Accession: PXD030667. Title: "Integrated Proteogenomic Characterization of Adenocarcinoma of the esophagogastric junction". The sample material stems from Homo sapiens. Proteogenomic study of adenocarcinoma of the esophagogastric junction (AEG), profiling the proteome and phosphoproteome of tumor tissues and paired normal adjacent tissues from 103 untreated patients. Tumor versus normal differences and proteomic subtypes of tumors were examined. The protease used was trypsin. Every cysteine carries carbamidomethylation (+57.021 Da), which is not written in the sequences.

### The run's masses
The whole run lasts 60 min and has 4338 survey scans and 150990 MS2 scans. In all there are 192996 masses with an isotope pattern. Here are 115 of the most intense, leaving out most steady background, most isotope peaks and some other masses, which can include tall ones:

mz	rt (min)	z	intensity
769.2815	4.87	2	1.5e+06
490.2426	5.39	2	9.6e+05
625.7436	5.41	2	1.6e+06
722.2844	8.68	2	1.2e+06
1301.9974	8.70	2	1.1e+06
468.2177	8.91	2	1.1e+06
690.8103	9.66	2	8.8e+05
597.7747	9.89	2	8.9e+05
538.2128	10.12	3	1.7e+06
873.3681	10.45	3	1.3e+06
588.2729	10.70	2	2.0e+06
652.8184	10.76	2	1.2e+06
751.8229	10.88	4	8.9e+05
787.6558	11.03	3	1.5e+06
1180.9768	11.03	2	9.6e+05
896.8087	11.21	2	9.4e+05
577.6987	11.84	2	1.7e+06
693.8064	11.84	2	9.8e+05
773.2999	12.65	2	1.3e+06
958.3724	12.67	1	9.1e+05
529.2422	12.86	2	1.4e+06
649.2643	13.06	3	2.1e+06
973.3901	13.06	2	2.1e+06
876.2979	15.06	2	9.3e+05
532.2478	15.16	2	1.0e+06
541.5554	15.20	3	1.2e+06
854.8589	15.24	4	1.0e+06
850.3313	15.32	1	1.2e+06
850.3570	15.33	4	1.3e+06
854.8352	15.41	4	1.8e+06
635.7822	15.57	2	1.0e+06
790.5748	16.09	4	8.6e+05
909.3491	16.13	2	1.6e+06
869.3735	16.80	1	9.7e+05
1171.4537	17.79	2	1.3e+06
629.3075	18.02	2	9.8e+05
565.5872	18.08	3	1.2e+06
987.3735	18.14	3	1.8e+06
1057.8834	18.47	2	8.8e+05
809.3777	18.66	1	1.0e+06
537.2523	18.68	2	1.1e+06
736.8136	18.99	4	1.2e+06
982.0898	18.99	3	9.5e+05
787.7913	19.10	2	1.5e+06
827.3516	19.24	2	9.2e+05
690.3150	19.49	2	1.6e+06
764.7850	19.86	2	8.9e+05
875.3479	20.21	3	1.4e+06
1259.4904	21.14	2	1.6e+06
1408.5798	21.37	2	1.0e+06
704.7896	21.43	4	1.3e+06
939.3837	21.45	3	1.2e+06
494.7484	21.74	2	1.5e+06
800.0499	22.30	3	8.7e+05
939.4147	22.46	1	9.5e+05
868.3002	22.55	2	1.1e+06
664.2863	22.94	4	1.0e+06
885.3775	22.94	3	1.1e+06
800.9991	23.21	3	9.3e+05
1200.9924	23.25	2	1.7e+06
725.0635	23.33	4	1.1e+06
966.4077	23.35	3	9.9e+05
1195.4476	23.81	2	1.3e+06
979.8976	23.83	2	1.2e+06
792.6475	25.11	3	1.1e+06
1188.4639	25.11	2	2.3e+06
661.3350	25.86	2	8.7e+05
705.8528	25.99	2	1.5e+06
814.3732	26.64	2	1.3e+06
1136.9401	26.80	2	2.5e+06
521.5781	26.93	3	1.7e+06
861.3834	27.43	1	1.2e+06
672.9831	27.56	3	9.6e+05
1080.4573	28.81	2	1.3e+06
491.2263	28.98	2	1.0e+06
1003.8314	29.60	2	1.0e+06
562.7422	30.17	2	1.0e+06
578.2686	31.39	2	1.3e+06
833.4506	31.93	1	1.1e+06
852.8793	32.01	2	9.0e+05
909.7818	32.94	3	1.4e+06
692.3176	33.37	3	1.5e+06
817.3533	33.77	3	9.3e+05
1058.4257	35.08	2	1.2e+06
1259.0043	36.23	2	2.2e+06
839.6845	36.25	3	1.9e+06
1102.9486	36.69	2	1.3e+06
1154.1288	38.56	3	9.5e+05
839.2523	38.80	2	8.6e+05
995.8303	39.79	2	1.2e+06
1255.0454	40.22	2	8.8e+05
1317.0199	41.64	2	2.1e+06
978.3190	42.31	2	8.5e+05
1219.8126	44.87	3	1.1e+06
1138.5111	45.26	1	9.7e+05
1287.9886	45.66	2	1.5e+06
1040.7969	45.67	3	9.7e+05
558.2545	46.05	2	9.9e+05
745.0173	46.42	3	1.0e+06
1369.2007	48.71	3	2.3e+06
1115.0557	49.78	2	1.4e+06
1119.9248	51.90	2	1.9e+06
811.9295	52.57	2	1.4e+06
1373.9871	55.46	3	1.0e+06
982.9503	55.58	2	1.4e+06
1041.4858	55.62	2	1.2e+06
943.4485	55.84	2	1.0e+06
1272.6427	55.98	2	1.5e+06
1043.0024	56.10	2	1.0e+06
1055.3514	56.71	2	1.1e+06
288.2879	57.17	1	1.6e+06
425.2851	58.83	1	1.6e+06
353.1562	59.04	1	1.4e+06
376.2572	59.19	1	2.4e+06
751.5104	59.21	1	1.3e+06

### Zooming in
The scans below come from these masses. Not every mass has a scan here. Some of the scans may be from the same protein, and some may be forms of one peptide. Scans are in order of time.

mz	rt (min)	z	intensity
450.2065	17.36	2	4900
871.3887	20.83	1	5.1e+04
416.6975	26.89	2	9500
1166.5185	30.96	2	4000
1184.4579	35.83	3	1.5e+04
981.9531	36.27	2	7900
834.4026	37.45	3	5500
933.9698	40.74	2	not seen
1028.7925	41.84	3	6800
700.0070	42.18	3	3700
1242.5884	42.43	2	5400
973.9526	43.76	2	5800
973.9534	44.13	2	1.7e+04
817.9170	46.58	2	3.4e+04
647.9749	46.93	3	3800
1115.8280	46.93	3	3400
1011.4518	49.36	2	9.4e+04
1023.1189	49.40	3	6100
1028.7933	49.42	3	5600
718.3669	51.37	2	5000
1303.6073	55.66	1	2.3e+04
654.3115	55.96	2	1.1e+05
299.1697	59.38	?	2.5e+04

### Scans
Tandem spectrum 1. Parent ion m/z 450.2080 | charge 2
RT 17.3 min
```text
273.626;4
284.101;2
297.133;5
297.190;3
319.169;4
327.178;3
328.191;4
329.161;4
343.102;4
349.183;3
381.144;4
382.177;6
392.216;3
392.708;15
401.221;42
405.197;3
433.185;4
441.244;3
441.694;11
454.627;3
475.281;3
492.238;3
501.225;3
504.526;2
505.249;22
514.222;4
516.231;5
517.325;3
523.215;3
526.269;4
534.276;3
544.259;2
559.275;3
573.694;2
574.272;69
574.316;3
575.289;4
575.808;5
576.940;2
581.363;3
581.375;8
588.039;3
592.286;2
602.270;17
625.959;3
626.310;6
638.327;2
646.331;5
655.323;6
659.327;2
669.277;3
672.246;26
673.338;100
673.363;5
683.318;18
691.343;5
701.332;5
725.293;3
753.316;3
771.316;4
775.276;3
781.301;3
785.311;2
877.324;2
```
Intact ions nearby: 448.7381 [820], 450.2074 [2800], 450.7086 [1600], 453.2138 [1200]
Peak assignments: b(3)-H3PO4 297.190, y(3) 319.169, precursor-H3PO4++ 401.221, precursor-NH3++ 441.694, y(4) 505.249, y(5)-H3PO4 574.272, y(5) 672.246, y(6)-H3PO4 673.338, b(6) 725.293, y(6)-H2O 753.316, y(6) 771.316
Proposed sequence: KVS[Phospho]WSGR, 0.85

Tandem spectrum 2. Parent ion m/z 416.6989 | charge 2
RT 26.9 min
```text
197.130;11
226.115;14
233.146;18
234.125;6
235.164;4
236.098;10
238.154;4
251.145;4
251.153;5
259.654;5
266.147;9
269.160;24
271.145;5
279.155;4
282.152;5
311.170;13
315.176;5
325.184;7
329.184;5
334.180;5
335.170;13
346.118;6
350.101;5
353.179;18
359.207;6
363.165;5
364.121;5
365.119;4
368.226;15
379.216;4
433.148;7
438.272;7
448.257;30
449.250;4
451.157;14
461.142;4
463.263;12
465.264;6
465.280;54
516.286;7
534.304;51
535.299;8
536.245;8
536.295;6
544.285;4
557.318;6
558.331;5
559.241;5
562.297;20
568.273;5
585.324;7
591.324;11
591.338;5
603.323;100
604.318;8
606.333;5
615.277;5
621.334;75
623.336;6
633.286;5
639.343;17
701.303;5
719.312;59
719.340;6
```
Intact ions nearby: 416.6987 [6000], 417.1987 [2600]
Peak assignments: no ion series assigned
Proposed sequence: not identified

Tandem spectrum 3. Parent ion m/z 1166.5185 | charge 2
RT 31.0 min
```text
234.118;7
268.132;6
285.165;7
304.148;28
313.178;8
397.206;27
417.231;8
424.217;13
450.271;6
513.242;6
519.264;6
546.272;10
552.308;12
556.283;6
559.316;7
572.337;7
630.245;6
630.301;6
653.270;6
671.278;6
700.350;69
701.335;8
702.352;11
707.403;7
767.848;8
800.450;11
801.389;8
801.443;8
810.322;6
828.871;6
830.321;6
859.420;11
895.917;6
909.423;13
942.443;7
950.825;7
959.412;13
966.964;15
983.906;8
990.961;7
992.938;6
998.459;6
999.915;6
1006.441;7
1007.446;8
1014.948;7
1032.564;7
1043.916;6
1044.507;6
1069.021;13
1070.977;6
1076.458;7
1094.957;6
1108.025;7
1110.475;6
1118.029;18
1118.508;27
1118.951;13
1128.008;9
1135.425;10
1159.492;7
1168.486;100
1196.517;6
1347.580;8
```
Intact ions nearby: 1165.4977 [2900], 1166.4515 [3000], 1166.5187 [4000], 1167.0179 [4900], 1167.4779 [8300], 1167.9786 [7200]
Peak assignments: y(3) 304.148, internal-PGEL 397.206, y(4) 417.231, b(5) 424.217, y(5) 546.272, b(6) 552.308, y(7) 700.350, b(16)-H3PO4++ 767.848, y(8) 801.389, b(19)-H3PO4++ 909.423, b(20)-NH3++ 1006.441, b(20)++ 1014.948
Proposed sequence: APAPSKPGESQES[Phospho]QGTPGELPST, 0.60; APAPSKPGES[Phospho]QESQGTPGELPST, 0.20; APAPSKPGESQESQGT[Phospho]PGELPST, 0.05

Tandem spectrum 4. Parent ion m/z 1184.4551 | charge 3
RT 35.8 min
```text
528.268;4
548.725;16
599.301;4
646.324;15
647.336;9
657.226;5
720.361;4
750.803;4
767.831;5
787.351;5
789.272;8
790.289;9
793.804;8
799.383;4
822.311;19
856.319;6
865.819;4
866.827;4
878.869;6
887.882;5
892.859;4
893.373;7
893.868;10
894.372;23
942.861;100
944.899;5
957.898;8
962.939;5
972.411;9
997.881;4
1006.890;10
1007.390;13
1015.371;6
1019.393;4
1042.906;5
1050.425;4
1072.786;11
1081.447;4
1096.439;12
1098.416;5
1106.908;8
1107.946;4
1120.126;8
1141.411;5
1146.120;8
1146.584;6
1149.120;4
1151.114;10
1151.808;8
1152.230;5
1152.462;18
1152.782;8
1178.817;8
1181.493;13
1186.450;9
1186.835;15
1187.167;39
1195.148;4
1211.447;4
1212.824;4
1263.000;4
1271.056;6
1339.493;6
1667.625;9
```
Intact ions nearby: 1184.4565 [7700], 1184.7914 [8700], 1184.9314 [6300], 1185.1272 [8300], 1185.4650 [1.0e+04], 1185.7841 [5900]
Peak assignments: b(5) 528.268, y(10)++ 548.725, b(6) 599.301, y(6) 646.324, y(14)++ 793.804, y(15)++ 822.311, y(16)++ 865.819, y(18)-H3PO4++ 893.868, y(18)++ 942.861, y(19)-H3PO4++ 957.898, y(19)-H2O++ 997.881, y(19)++ 1006.890, y(19)++ iso1 1007.390, y(10) 1096.439, y(21)-NH3++ 1098.416, precursor-H3PO4+++ 1151.808, b(12) 1339.493, b(15) 1667.625
Proposed sequence: LEEGVAS[Phospho]DEEAEEAQPGSGPS[Phospho]PEPEGS[Phospho]PPAHPQ, 0.80

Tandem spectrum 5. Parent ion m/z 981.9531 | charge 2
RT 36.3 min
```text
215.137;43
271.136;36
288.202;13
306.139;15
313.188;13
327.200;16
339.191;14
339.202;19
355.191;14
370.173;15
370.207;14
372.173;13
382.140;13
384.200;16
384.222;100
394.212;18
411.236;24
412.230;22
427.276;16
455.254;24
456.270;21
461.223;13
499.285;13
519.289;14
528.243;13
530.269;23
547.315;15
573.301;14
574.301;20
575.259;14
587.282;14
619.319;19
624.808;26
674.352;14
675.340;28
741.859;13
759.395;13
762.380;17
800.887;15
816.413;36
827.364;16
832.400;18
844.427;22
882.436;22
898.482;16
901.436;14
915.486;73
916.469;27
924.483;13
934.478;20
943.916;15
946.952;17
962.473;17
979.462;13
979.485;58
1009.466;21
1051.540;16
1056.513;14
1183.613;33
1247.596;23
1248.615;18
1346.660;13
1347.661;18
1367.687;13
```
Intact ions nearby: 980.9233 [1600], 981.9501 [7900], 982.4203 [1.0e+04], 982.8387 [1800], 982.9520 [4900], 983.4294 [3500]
Peak assignments: y(2) 288.202, b(3) 313.188, b(4) 384.222, b(5) 455.254, y(5) 547.315, b(7) 675.340, y(8) 882.436, y(9)-CH4SO 915.486, y(9)-NH3 962.473, y(9) 979.485, y(13)-H3PO4 1247.596
Proposed sequence: ALQAAYGAS[Phospho]APSM[Oxidation]TSATLR, 0.99

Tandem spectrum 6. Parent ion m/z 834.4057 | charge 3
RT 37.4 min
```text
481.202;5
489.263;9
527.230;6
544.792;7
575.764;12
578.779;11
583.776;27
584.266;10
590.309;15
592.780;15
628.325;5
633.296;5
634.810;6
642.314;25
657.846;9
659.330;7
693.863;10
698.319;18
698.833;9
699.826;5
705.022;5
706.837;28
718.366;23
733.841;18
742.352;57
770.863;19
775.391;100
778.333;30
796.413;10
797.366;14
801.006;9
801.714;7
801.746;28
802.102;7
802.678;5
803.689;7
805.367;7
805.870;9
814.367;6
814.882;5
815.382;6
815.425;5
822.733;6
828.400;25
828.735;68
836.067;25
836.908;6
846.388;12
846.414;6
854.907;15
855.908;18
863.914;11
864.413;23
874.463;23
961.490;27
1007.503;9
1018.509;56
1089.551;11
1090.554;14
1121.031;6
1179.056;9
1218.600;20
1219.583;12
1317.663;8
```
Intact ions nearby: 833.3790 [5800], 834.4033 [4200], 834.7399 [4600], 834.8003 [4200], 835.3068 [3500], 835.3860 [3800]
Peak assignments: y(4) 489.263, b(9)-H2O++ 527.230, b(10)-H2O++ 583.776, b(10)-NH3++ 584.266, y(5) 590.309, b(10)++ 592.780, b(11)++ 642.314, b(12)-H3PO4++ 657.846, y(13)++ 659.330, b(12)-NH3++ 698.319, b(12)++ 706.837, y(6) 718.366, b(13)-NH3++ 733.841, b(13)++ 742.352, b(14)++ 770.863, y(7) 775.391, precursor-H3PO4+++ 801.746, b(15)-H2O++ 805.367, b(15)-NH3++ 805.870, precursor-H2O+++ 828.400, precursor-NH3+++ 828.735, b(16)-H2O++ 854.907, b(16)++ 863.914, b(16)++ iso1 864.413, y(8) 874.463, y(9) 961.490, y(10) 1018.509, y(11) 1089.551, y(11) iso1 1090.554, b(21)++ 1121.031, y(12) 1218.600, y(13) 1317.663
Proposed sequence: QGHRPLS[Phospho]QSIVEAGSVGQTDLNK, 0.60; QGHRPLSQS[Phospho]IVEAGSVGQTDLNK, 0.40

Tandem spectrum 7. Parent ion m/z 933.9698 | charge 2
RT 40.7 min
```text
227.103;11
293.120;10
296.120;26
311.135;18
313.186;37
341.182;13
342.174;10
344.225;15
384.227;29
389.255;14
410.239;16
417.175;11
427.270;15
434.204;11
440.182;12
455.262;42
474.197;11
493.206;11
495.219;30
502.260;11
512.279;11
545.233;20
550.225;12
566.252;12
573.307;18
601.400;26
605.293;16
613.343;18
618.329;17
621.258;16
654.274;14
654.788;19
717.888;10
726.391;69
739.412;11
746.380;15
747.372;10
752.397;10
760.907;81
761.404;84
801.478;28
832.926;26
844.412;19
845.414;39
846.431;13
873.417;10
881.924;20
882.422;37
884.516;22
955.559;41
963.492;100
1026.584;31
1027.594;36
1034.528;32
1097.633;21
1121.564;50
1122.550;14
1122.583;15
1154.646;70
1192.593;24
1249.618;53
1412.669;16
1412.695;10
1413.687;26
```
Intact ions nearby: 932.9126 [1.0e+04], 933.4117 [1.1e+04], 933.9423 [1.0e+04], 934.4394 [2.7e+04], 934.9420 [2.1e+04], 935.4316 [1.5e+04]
Compared with scan 5, this peptide measures about 95.97 Da lighter. The peaks in common include that scan's b(3), b(4) and b(5).
Peak assignments: b(3) 313.186, b(4) 384.227, y(3) 389.255, internal-QAAY 434.204, b(5) 455.262, b(6) 618.329, b(8) 746.380, y(7)-H2O 761.404, y(9) 963.492, y(10) 1034.528, y(11) 1121.564, y(12) 1192.593, y(13) 1249.618, y(14) 1412.695
Proposed sequence: ALQAAYGASAPSMTSATLR, 0.99

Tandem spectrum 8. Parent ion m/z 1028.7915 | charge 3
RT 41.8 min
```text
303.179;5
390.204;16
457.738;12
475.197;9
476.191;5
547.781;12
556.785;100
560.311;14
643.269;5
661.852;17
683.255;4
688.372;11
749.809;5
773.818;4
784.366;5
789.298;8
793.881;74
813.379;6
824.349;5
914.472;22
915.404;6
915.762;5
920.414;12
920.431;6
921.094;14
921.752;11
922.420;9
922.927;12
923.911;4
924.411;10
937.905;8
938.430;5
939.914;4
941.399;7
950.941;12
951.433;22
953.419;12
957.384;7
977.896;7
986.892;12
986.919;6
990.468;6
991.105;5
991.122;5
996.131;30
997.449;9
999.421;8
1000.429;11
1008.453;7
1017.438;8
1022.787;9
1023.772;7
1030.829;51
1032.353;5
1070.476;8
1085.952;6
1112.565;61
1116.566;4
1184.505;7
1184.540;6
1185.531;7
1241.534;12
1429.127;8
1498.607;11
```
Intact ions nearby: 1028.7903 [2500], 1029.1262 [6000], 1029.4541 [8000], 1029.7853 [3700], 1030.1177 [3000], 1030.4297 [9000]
Peak assignments: y(2) 303.179, y(3) 390.204, y(8)++ 457.738, internal-PS[Phospho]PI 475.197, y(10)-H2O++ 547.781, y(10)++ 556.785, y(5) 560.311, y(12)++ 661.852, y(6) 688.372, y(14)++ 793.881, y(8) 914.472, y(16)++ 922.420, y(16)++ iso1 922.927, y(17)++ 950.941, precursor-H3PO4+++ 996.131, b(11) 999.421, precursor-H2O+++ 1022.787, b(12) 1070.476, y(10) 1112.565, b(13) 1184.505, b(14) 1241.534, y(28)++ 1429.127, b(16) 1498.607
Proposed sequence: QVPGAAGDSSEANGPCPS[Phospho]PIPTPEQGLSQR, 0.90

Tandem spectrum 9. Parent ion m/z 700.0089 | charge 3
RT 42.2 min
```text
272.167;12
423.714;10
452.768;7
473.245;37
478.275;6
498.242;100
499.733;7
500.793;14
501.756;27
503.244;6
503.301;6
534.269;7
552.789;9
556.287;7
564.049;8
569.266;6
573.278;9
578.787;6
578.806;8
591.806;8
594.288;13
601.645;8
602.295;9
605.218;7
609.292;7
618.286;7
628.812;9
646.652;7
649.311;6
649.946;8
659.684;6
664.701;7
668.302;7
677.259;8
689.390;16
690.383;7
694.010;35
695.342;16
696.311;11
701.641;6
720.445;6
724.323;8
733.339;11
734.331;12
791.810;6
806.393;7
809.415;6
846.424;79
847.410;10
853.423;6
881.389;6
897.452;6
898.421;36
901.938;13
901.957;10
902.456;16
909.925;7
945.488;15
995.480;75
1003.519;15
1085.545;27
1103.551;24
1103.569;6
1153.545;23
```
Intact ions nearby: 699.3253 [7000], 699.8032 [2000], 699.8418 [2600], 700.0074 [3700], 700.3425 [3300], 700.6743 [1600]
Peak assignments: y(2) 272.167, b(8)++ 423.714, b(10)-H3PO4++ 452.768, b(9)++ 473.245, y(9)++ 498.242, b(10)++ 501.756, b(11)-H3PO4++ 503.301, b(12)-H2O++ 591.806, precursor-H2O+++ 694.010, b(7) 733.339, b(8) 846.424, y(8)-NH3 881.389, y(8) 898.421, b(9) 945.488, y(9) 995.480, b(11)-H2O 1085.545, b(11) 1103.569, y(11) 1153.545
Proposed sequence: RAS[Phospho]LPAGLVGTPPESPSEPR, 0.90

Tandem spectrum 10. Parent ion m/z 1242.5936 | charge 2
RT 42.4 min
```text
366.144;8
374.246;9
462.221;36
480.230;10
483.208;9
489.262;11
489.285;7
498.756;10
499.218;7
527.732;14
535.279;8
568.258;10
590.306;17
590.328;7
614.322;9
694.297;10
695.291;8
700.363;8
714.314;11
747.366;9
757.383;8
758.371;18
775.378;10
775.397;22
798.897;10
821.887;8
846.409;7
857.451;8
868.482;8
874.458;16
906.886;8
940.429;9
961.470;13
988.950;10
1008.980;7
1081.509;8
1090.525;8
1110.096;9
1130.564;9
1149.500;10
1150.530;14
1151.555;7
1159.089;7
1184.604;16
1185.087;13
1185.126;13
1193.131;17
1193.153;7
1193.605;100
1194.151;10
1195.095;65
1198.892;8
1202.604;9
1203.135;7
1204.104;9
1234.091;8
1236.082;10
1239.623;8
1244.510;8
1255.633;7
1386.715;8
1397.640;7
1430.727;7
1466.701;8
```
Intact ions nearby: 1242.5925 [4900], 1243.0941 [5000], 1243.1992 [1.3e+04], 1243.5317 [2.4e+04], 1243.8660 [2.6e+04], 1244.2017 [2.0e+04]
Peak assignments: y(3) 374.246, b(4) 462.221, y(4) 489.262, y(5) 590.306, y(6)-H2O 700.363, y(7)-H2O 757.383, y(7)-NH3 758.371, y(7) 775.397, b(16)-H2O++ 846.409, y(8)-NH3 857.451, y(8) 874.458, y(20)-NH3++ 1081.509, b(10)-H2O 1149.500, precursor-H3PO4++ 1193.605, precursor-NH3++ 1234.091, y(14) 1430.727, b(13) 1466.701
Proposed sequence: [Gln->pyro-Glu]-QGHRPLSQS[Phospho]IVEAGSVGQTDLNK, 0.50; [Gln->pyro-Glu]-QGHRPLS[Phospho]QSIVEAGSVGQTDLNK, 0.30

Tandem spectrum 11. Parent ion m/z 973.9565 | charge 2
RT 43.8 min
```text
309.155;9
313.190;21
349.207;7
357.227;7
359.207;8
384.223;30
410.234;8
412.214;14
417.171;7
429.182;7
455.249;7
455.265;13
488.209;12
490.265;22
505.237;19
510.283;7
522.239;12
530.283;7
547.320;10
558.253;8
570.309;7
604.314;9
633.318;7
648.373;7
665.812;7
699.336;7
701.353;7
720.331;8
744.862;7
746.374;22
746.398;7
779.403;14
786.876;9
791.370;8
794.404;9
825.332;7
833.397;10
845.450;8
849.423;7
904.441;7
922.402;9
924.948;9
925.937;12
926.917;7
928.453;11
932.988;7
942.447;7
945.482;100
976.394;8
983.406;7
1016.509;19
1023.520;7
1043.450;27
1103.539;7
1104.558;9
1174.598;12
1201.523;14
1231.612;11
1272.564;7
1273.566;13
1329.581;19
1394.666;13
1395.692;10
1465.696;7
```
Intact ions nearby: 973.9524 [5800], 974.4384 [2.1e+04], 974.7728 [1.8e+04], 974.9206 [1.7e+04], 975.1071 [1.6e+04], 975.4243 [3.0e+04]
Relative to scan 5, this peptide measures about 15.99 Da lighter. Recurring here: scan 5's b(3), b(4), b(5) and y(5).
Peak assignments: b(3) 313.190, b(4) 384.223, b(5) 455.265, y(9)++ 522.239, y(5)-NH3 530.283, y(5) 547.320, y(6) 648.373, b(8) 746.374, y(7) 779.403, b(10) 904.441, y(9)-H3PO4 945.482, y(10)-H3PO4 1016.509, y(9) 1043.450, y(11)-H3PO4 1103.539, y(12)-H3PO4 1174.598, y(11) 1201.523, y(13)-H3PO4 1231.612, y(12) 1272.564, y(13) 1329.581, y(14)-H3PO4 1394.666, y(15)-H3PO4 1465.696
Proposed sequence: ALQAAYGASAPS[Phospho]MTSATLR, 0.98

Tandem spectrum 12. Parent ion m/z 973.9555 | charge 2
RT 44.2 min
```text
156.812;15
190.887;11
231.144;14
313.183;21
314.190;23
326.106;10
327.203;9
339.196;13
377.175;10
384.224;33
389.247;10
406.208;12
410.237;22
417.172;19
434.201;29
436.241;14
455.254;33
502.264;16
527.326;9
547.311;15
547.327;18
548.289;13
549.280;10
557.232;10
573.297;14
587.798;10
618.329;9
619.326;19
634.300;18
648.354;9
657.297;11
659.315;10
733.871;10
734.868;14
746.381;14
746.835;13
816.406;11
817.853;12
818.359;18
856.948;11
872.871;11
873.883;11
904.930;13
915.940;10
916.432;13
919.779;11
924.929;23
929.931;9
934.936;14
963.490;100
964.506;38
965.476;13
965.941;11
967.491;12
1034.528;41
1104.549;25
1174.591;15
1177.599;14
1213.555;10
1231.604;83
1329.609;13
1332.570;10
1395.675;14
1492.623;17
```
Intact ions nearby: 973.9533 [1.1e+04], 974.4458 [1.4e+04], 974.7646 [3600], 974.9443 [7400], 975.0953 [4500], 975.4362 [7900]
The same precursor as scan 11 and at about the same time. A modification may sit on another residue here, which would move the fragments between the two sites. The peaks in common include that scan's b(3), b(4), b(5), b(8), y(5) and y(13).
Peak assignments: b(3) 313.183, b(4) 384.224, y(3) 389.247, internal-QAAY 434.201, b(5) 455.254, y(5) 547.327, y(12)-H3PO4++ 587.798, b(6) 618.329, b(8) 746.381, y(14)++ 746.835, y(16)++ 817.853, y(16)++ iso1 818.359, y(18)-NH3++ 929.931, y(9) 963.490, y(10) 1034.528, y(12)-H3PO4 1174.591, y(13)-H3PO4 1231.604, y(13) 1329.609, y(14) 1492.623
Proposed sequence: ALQAAYGAS[Phospho]APSMTSATLR, 0.99

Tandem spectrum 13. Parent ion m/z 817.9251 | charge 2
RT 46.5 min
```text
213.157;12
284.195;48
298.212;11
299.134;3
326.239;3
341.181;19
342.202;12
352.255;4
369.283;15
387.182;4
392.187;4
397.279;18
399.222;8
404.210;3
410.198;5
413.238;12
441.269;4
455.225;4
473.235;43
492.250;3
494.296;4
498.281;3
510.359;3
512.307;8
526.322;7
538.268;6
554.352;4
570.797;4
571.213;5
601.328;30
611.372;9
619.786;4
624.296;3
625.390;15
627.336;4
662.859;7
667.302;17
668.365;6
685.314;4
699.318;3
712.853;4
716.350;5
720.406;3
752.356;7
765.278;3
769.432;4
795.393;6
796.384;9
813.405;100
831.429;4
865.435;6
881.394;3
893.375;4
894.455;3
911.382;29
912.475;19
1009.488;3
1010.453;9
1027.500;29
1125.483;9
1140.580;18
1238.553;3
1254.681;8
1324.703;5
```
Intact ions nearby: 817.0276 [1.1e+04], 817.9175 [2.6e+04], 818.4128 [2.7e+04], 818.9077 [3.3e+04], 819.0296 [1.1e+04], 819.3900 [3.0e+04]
Peak assignments: b(2) 213.157, b(3) 284.195, internal-LAL 298.212, internal-PDK 341.181, internal-LLD 342.202, a(4) 369.283, y(3)-NH3 387.182, b(4) 397.279, y(3) 404.210, internal-ALLD 413.238, internal-LLDV 441.269, y(4)-H3PO4 473.235, b(5) 510.359, y(10)-H3PO4++ 570.797, y(4) 571.213, y(5)-H3PO4 601.328, y(10)++ 619.786, b(6) 625.390, y(11)-H3PO4++ 627.336, y(12)-H3PO4++ 662.859, y(5) 699.318, y(6)-H3PO4 716.350, internal-PDKS[Phospho]QE 765.278, y(7)-H3PO4 813.405, y(7)-H2O 893.375, y(7) 911.382, y(8)-H3PO4 912.475, y(8) 1010.453, y(9)-H3PO4 1027.500, y(9) 1125.483, y(10)-H3PO4 1140.580, y(10) 1238.553, y(12)-H3PO4 1324.703
Proposed sequence: VLALLDVPDKS[Phospho]QEK, 0.99

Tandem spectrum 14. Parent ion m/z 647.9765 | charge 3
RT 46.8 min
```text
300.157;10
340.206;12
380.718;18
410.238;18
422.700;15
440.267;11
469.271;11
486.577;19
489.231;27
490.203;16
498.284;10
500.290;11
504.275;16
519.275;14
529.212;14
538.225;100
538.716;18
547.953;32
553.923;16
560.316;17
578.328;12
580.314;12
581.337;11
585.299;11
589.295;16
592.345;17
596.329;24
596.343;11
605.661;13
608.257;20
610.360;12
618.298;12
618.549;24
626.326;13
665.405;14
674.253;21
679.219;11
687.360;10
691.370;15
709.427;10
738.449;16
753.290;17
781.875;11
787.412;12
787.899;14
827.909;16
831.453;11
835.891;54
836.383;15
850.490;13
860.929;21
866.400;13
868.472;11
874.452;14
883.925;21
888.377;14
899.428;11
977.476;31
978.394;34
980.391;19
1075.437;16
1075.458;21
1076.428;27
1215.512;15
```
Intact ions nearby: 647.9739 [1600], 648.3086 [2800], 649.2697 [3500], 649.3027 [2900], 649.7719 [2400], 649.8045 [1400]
Peak assignments: y(9)-H3PO4++ 489.231, y(9)-H2O++ 529.212, y(9)++ 538.225, y(5) 585.299, b(7)-H2O 592.345, y(11)-H2O++ 608.257, b(7) 610.360, b(8) 709.427, y(16)++ 835.891, y(17)-NH3++ 883.925, y(9)-H3PO4 977.476, y(8) 978.394, y(9) 1075.437, y(11)-H2O 1215.512
Proposed sequence: ASLPAGLVGTPPES[Phospho]PSEPR, 0.90

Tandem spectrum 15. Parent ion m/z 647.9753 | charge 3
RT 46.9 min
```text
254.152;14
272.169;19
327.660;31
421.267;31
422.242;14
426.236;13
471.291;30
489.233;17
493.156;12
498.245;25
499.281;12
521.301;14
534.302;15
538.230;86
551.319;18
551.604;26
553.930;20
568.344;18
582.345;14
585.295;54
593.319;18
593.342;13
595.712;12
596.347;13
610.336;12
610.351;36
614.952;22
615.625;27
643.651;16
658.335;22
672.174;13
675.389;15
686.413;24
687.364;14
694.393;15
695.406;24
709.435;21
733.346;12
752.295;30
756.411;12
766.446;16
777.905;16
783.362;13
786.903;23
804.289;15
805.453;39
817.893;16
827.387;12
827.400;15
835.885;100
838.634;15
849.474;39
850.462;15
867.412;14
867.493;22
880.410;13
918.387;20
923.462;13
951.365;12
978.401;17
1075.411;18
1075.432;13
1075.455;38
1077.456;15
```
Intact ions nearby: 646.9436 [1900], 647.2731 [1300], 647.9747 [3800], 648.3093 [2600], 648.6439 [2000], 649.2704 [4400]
The same precursor as scan 14 and at about the same time. The peaks in common include scan 14's b(7), b(8), y(5), y(8), y(9), y(9)++ and y(16)++.
Peak assignments: b(3)-H2O 254.152, y(2) 272.169, y(6)-H3PO4++ 327.660, b(5)-H2O 422.242, y(9)-H3PO4++ 489.233, y(9)++ 538.230, y(5) 585.295, b(7) 610.351, b(8) 709.435, y(6) 752.295, b(9) 766.446, y(7)-H3PO4 783.362, y(16)-H3PO4++ 786.903, y(16)-NH3++ 827.387, y(16)++ 835.885, b(10)-H2O 849.474, b(10) 867.493, y(8)-H3PO4 880.410, y(8) 978.401, y(9) 1075.455
Proposed sequence: ASLPAGLVGTPPES[Phospho]PSEPR, 0.99

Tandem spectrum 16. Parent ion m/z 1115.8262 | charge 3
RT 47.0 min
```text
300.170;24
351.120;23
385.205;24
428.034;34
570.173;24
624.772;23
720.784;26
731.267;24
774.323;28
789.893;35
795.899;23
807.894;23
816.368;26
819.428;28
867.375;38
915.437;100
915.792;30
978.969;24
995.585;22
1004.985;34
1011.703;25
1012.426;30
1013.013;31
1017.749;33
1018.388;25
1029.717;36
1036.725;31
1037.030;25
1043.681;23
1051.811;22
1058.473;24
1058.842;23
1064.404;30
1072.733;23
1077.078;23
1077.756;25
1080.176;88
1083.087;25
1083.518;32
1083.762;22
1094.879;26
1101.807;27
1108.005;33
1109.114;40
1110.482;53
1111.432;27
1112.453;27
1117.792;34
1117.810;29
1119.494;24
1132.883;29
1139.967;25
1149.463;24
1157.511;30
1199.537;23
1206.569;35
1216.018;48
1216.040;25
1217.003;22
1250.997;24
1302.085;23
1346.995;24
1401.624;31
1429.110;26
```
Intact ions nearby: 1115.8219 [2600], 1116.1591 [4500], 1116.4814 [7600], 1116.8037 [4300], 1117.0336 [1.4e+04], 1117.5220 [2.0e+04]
Peak assignments: no ion series assigned
Proposed sequence: unassigned

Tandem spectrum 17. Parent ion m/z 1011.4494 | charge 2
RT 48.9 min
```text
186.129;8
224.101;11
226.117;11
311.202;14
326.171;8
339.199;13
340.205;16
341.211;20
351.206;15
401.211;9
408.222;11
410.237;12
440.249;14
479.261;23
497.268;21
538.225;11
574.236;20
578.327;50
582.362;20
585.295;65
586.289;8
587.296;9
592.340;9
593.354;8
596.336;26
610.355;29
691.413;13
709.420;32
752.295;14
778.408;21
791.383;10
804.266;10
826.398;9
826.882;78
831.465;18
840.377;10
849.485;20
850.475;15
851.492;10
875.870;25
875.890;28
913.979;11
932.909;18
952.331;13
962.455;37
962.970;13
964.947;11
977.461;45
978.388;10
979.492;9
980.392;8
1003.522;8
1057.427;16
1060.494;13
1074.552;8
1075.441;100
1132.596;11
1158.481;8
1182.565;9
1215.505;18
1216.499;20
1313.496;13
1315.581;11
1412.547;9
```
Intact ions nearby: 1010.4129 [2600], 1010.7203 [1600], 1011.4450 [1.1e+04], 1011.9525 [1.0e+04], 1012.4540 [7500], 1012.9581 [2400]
Compared with scan 14, the neutral mass is about 79.98 Da heavier. Recurring here: that scan's b(7), b(8), y(5), y(8), y(9) and y(9)++. Shifted by that mass, divided by the ion's charge: that scan's y(16)++ to 875.870.
Peak assignments: internal-PAG 226.117, internal-LPAG 339.199, b(4)-H2O 351.206, y(3) 401.211, b(5) 440.249, b(6)-H2O 479.261, b(6) 497.268, y(9)++ 538.225, a(7) 582.362, y(5) 585.295, b(7)-H2O 592.340, b(7) 610.355, b(8)-H2O 691.413, b(8) 709.420, y(6) 752.295, y(16)-H3PO4++ 826.882, b(10)-H3PO4 849.485, y(16)++ 875.870, precursor-H3PO4++ 962.455, y(9)-H3PO4 977.461, y(8) 978.388, y(9)-H2O 1057.427, y(9) 1075.441, y(10)-H3PO4 1158.481, y(11)-H3PO4 1215.505, y(11)-H3PO4 iso1 1216.499, y(11) 1313.496, y(12) 1412.547
Proposed sequence: ASLPAGLVGT[Phospho]PPES[Phospho]PSEPR, 0.98

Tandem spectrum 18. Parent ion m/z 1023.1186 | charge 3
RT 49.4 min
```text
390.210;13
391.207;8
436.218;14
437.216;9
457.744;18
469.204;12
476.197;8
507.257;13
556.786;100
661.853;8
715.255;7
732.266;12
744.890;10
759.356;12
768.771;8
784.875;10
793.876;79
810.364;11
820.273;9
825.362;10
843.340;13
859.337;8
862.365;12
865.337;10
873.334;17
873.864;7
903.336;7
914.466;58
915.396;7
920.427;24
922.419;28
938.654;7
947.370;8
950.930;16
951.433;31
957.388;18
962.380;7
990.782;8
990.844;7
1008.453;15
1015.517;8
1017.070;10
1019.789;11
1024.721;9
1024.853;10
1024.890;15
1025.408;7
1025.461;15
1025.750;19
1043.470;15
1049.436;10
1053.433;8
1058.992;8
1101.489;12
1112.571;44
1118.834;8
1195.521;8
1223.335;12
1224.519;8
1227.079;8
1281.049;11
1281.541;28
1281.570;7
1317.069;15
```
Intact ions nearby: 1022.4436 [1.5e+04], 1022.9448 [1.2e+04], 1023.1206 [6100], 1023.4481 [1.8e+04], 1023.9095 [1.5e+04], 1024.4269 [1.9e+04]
Relative to scan 8, the neutral mass is about 17.02 Da lighter. The peaks in common include that scan's y(8), y(8)++, y(10), y(10)++, y(12)++, y(14)++, y(16)++ and y(17)++. Shifted by that mass: that scan's b(14) to 1224.519.
Peak assignments: y(3) 390.210, b(5) 436.218, y(8)++ 457.744, internal-PGAAGD 469.204, b(6) 507.257, y(10)++ 556.786, y(12)++ 661.853, y(14)-H3PO4++ 744.890, y(14)-H2O++ 784.875, y(14)++ 793.876, y(8) 914.466, y(16)++ 922.419, y(17)++ 950.930, y(17)++ iso1 951.433, y(9) 1015.517, y(19)++ 1043.470, b(12) 1053.433, y(20)-H3PO4++ 1058.992, y(10) 1112.571, b(14) 1224.519, y(24)++ 1281.049, y(24)++ iso1 1281.541
Proposed sequence: [Gln->pyro-Glu]-QVPGAAGDSSEANGPCPS[Phospho]PIPTPEQGLSQR, 0.90

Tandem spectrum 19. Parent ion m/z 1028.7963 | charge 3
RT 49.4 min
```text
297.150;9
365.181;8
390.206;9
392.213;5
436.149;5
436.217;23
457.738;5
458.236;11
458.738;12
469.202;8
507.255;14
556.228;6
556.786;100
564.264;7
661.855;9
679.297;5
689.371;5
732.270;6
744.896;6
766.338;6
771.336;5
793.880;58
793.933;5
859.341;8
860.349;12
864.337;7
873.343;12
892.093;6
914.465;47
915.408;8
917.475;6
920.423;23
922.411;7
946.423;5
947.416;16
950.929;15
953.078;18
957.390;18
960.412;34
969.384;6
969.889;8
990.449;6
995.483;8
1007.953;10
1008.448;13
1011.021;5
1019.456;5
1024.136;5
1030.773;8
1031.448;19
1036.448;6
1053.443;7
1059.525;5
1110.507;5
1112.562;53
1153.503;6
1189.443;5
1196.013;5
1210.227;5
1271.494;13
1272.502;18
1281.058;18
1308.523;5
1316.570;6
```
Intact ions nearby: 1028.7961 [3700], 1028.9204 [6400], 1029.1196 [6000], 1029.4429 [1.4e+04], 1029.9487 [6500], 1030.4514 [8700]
The same precursor as scan 8, but 8 min later. Shared peaks include scan 8's y(8), y(8)++, y(10), y(10)++, y(12)++, y(14)++, y(16)++ and y(17)++.
Peak assignments: b(4)-NH3 365.181, y(3) 390.206, b(5)-NH3 436.217, y(8)++ 457.738, internal-PGAAGD 469.202, b(6)-NH3 507.255, y(10)++ 556.786, y(12)++ 661.855, b(8)-NH3 679.297, y(14)-H3PO4++ 744.896, b(9)-NH3 766.338, y(14)++ 793.880, y(8) 914.465, y(16)++ 922.411, y(17)++ 950.929, y(28)+++ 953.078, y(18)++ 1007.953, y(18)++ iso1 1008.448, b(12)-NH3 1053.443, y(10) 1112.562, y(24)++ 1281.058, y(25)++ 1316.570
Proposed sequence: QVPGAAGDSSEANGPCPS[Phospho]PIPTPEQGLSQR, 0.90

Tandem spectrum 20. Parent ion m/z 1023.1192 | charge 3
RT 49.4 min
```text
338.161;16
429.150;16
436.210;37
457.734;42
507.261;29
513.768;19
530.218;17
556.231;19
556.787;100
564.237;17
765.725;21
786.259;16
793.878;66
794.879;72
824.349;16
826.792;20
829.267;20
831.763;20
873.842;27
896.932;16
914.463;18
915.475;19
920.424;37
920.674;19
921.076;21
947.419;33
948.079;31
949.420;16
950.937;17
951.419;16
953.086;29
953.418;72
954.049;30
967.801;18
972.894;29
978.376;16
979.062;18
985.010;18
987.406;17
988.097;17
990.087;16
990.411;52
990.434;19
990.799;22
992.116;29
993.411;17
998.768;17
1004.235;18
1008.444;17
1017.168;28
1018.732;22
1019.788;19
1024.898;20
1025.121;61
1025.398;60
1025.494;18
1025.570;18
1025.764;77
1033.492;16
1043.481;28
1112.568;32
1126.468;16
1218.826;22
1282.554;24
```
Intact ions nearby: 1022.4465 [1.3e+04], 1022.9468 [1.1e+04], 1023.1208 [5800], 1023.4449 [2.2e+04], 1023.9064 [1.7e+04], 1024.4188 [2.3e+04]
The same precursor as scan 18 and at about the same time. Shared peaks include that scan's b(6), y(8), y(8)++, y(10), y(10)++, y(14)++, y(17)++ and y(19)++.
Peak assignments: b(5) 436.210, y(8)++ 457.734, b(6) 507.261, y(10)++ 556.787, y(14)++ 793.878, y(8) 914.463, y(17)++ 950.937, y(28)+++ 953.086, y(28)+++ iso1 953.418, y(19)++ 1043.481, y(10) 1112.568
Proposed sequence: [Gln->pyro-Glu]-QVPGAAGDSSEANGPCPS[Phospho]PIPTPEQGLSQR, 0.55

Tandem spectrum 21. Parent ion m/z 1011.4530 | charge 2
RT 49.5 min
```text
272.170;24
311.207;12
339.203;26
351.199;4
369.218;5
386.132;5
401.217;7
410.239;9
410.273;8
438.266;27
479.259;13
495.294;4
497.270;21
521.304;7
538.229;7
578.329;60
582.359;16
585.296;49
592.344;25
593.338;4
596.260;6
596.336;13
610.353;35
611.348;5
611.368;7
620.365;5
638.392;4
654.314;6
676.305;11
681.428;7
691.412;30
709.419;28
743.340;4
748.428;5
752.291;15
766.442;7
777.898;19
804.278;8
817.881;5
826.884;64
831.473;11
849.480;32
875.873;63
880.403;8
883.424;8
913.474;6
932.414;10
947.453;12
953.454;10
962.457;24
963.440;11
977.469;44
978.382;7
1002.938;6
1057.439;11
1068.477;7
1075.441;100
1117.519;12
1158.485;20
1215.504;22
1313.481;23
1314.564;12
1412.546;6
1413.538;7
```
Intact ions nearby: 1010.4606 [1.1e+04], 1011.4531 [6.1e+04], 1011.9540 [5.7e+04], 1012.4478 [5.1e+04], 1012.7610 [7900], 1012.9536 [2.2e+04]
The same precursor as scan 17. The peaks in common include scan 17's y(5), y(6), y(8), y(9), y(9)++, y(11), y(12) and y(16)++.
Peak assignments: y(2) 272.170, internal-LPAG 339.203, b(4)-H2O 351.199, y(3) 401.217, internal-PAGLV 438.266, b(6)-H2O 479.259, internal-PAGLVG 495.294, b(6) 497.270, y(9)++ 538.229, a(7) 582.359, y(5) 585.296, b(7)-H2O 592.344, b(7) 610.353, y(6)-H3PO4 654.314, a(8) 681.428, b(8)-H2O 691.412, b(8) 709.419, b(9)-H2O 748.428, y(6) 752.291, b(9) 766.442, y(16)-H3PO4++ 826.884, b(10)-H3PO4 849.480, y(16)++ 875.873, y(8)-H3PO4 880.403, y(17)-H3PO4++ 883.424, y(17)++ 932.414, b(10) 947.453, precursor-H3PO4++ 962.457, y(9)-H3PO4 977.469, y(8) 978.382, precursor-NH3++ 1002.938, y(9)-H2O 1057.439, y(9) 1075.441, y(10)-H3PO4 1158.485, y(11)-H3PO4 1215.504, y(11) 1313.481, y(12)-H3PO4 1314.564, y(12) 1412.546, y(12) iso1 1413.538
Proposed sequence: ASLPAGLVGT[Phospho]PPES[Phospho]PSEPR, 0.98

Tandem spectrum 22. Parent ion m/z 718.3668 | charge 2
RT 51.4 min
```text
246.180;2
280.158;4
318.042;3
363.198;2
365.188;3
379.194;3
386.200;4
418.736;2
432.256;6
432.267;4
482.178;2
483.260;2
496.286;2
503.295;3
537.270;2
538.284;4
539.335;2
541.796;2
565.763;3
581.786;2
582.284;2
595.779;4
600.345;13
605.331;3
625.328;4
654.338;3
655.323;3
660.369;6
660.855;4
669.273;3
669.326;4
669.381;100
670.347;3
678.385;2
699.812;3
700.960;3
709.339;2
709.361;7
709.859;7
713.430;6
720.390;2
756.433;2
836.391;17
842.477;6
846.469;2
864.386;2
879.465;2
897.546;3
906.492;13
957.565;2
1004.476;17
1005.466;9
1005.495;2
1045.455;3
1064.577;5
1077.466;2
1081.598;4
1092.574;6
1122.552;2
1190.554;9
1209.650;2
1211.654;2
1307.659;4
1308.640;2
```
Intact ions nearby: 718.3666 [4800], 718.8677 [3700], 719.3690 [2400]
Peak assignments: y(2) 246.180, y(3) 432.256, b(6)-H3PO4 496.286, y(4) 503.295, b(11)++ 595.779, y(5) 600.345, y(12)-H3PO4++ 605.331, b(7)-H3PO4 625.328, precursor-H3PO4++ 669.381, precursor-H2O++ 709.361, precursor-NH3++ 709.859, y(6) 713.430, b(8) 836.391, y(7) 842.477, b(10)-H3PO4 906.492, b(10) 1004.476, y(10)-H3PO4 1081.598, b(11)-H3PO4 1092.574, y(9) 1122.552, b(11) 1190.554, y(12)-H3PO4 1209.650
Proposed sequence: KGAGS[Phospho]LELPAWVK, 0.99

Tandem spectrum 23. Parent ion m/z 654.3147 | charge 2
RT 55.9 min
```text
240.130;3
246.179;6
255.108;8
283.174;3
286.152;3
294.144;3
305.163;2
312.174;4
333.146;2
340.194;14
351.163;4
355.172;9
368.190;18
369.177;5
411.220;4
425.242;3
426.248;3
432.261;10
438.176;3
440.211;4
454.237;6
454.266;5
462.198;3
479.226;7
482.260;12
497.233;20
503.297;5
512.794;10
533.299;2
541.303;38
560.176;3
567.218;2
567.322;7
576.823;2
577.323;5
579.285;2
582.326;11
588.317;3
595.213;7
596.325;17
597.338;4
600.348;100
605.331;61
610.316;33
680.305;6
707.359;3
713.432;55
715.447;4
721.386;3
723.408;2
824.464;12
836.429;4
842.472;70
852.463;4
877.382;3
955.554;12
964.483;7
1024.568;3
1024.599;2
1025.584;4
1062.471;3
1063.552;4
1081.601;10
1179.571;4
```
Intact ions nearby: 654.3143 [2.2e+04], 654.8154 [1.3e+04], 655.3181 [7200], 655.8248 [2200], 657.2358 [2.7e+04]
Compared with scan 22, this peptide measures about 128.10 Da lighter. The peaks in common include scan 22's y(2), y(3), y(4), y(5), y(6) and y(7). Shifted by that mass: scan 22's b(11) to 1062.471 (b(10) here).
Peak assignments: y(2) 246.179, b(4)-H3PO4 255.108, internal-WV 286.152, internal-PAW 355.172, b(5)-H3PO4 368.190, internal-ELPA 411.220, y(3) 432.261, b(6)-H3PO4 497.233, y(4) 503.297, y(9)-H3PO4++ 512.794, y(10)-H3PO4++ 541.303, a(6) 567.218, y(11)-H3PO4++ 576.823, b(6) 595.213, y(5) 600.348, precursor-H3PO4++ 605.331, b(7)-H3PO4 610.316, b(8)-H3PO4 707.359, y(6) 713.432, y(7)-H2O 824.464, y(7) 842.472, y(8) 955.554, b(10)-H3PO4 964.483, y(9)-H3PO4 1024.568, b(10) 1062.471, b(11)-H3PO4 1063.552, y(10)-H3PO4 1081.601, y(10) 1179.571
Proposed sequence: GAGS[Phospho]LELPAWVK, 0.99

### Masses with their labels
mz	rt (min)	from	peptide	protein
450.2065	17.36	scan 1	KVS[Phospho]WSGR	CLCN7
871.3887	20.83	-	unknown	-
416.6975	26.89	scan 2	unknown	-
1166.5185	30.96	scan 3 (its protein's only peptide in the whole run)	APAPSKPGESQES[Phospho]QGTPGELPST (site uncertain)	GPR157 (rests on one peptide)
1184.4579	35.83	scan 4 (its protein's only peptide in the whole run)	LEEGVAS[Phospho]DEEAEEAQPGSGPS[Phospho]PEPEGS[Phospho]PPAHPQ (uncertain)	MYH14, if the peptide is right (rests on one peptide)
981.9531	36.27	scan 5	ALQAAYGAS[Phospho]APSM[Oxidation]TSATLR	AKR7A3
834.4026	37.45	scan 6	QGHRPLS[Phospho]QSIVEAGSVGQTDLNK (site uncertain)	PALM3
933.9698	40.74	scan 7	ALQAAYGASAPSMTSATLR	AKR7A3
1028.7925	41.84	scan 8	QVPGAAGDSSEANGPCPS[Phospho]PIPTPEQGLSQR	PALM3
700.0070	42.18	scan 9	RAS[Phospho]LPAGLVGTPPESPSEPR	PALM3
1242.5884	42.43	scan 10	[Gln->pyro-Glu]-QGHRPLSQS[Phospho]IVEAGSVGQTDLNK (site uncertain)	PALM3
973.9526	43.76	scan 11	ALQAAYGASAPS[Phospho]MTSATLR	AKR7A3
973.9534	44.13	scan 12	ALQAAYGAS[Phospho]APSMTSATLR	AKR7A3
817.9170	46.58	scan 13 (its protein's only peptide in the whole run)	VLALLDVPDKS[Phospho]QEK	BPNT2 (rests on one peptide)
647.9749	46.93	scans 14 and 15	ASLPAGLVGTPPES[Phospho]PSEPR	PALM3
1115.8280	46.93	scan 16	unknown	-
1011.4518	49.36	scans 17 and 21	ASLPAGLVGT[Phospho]PPES[Phospho]PSEPR	PALM3
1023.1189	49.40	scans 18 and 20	[Gln->pyro-Glu]-QVPGAAGDSSEANGPCPS[Phospho]PIPTPEQGLSQR	PALM3
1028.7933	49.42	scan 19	QVPGAAGDSSEANGPCPS[Phospho]PIPTPEQGLSQR	PALM3
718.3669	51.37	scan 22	KGAGS[Phospho]LELPAWVK	PALM3
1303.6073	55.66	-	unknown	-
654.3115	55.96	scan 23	GAGS[Phospho]LELPAWVK	PALM3
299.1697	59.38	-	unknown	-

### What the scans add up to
- Scans 6, 8, 9, 10, 14, 15, 17, 18, 19, 21, 22 and 23: 6 peptides of Paralemmin-3 (PALM3, A6NDB9). These scans cover residues 118-160, 172-201 and 256-268 of its 673 residues. Scan 20 may belong here too.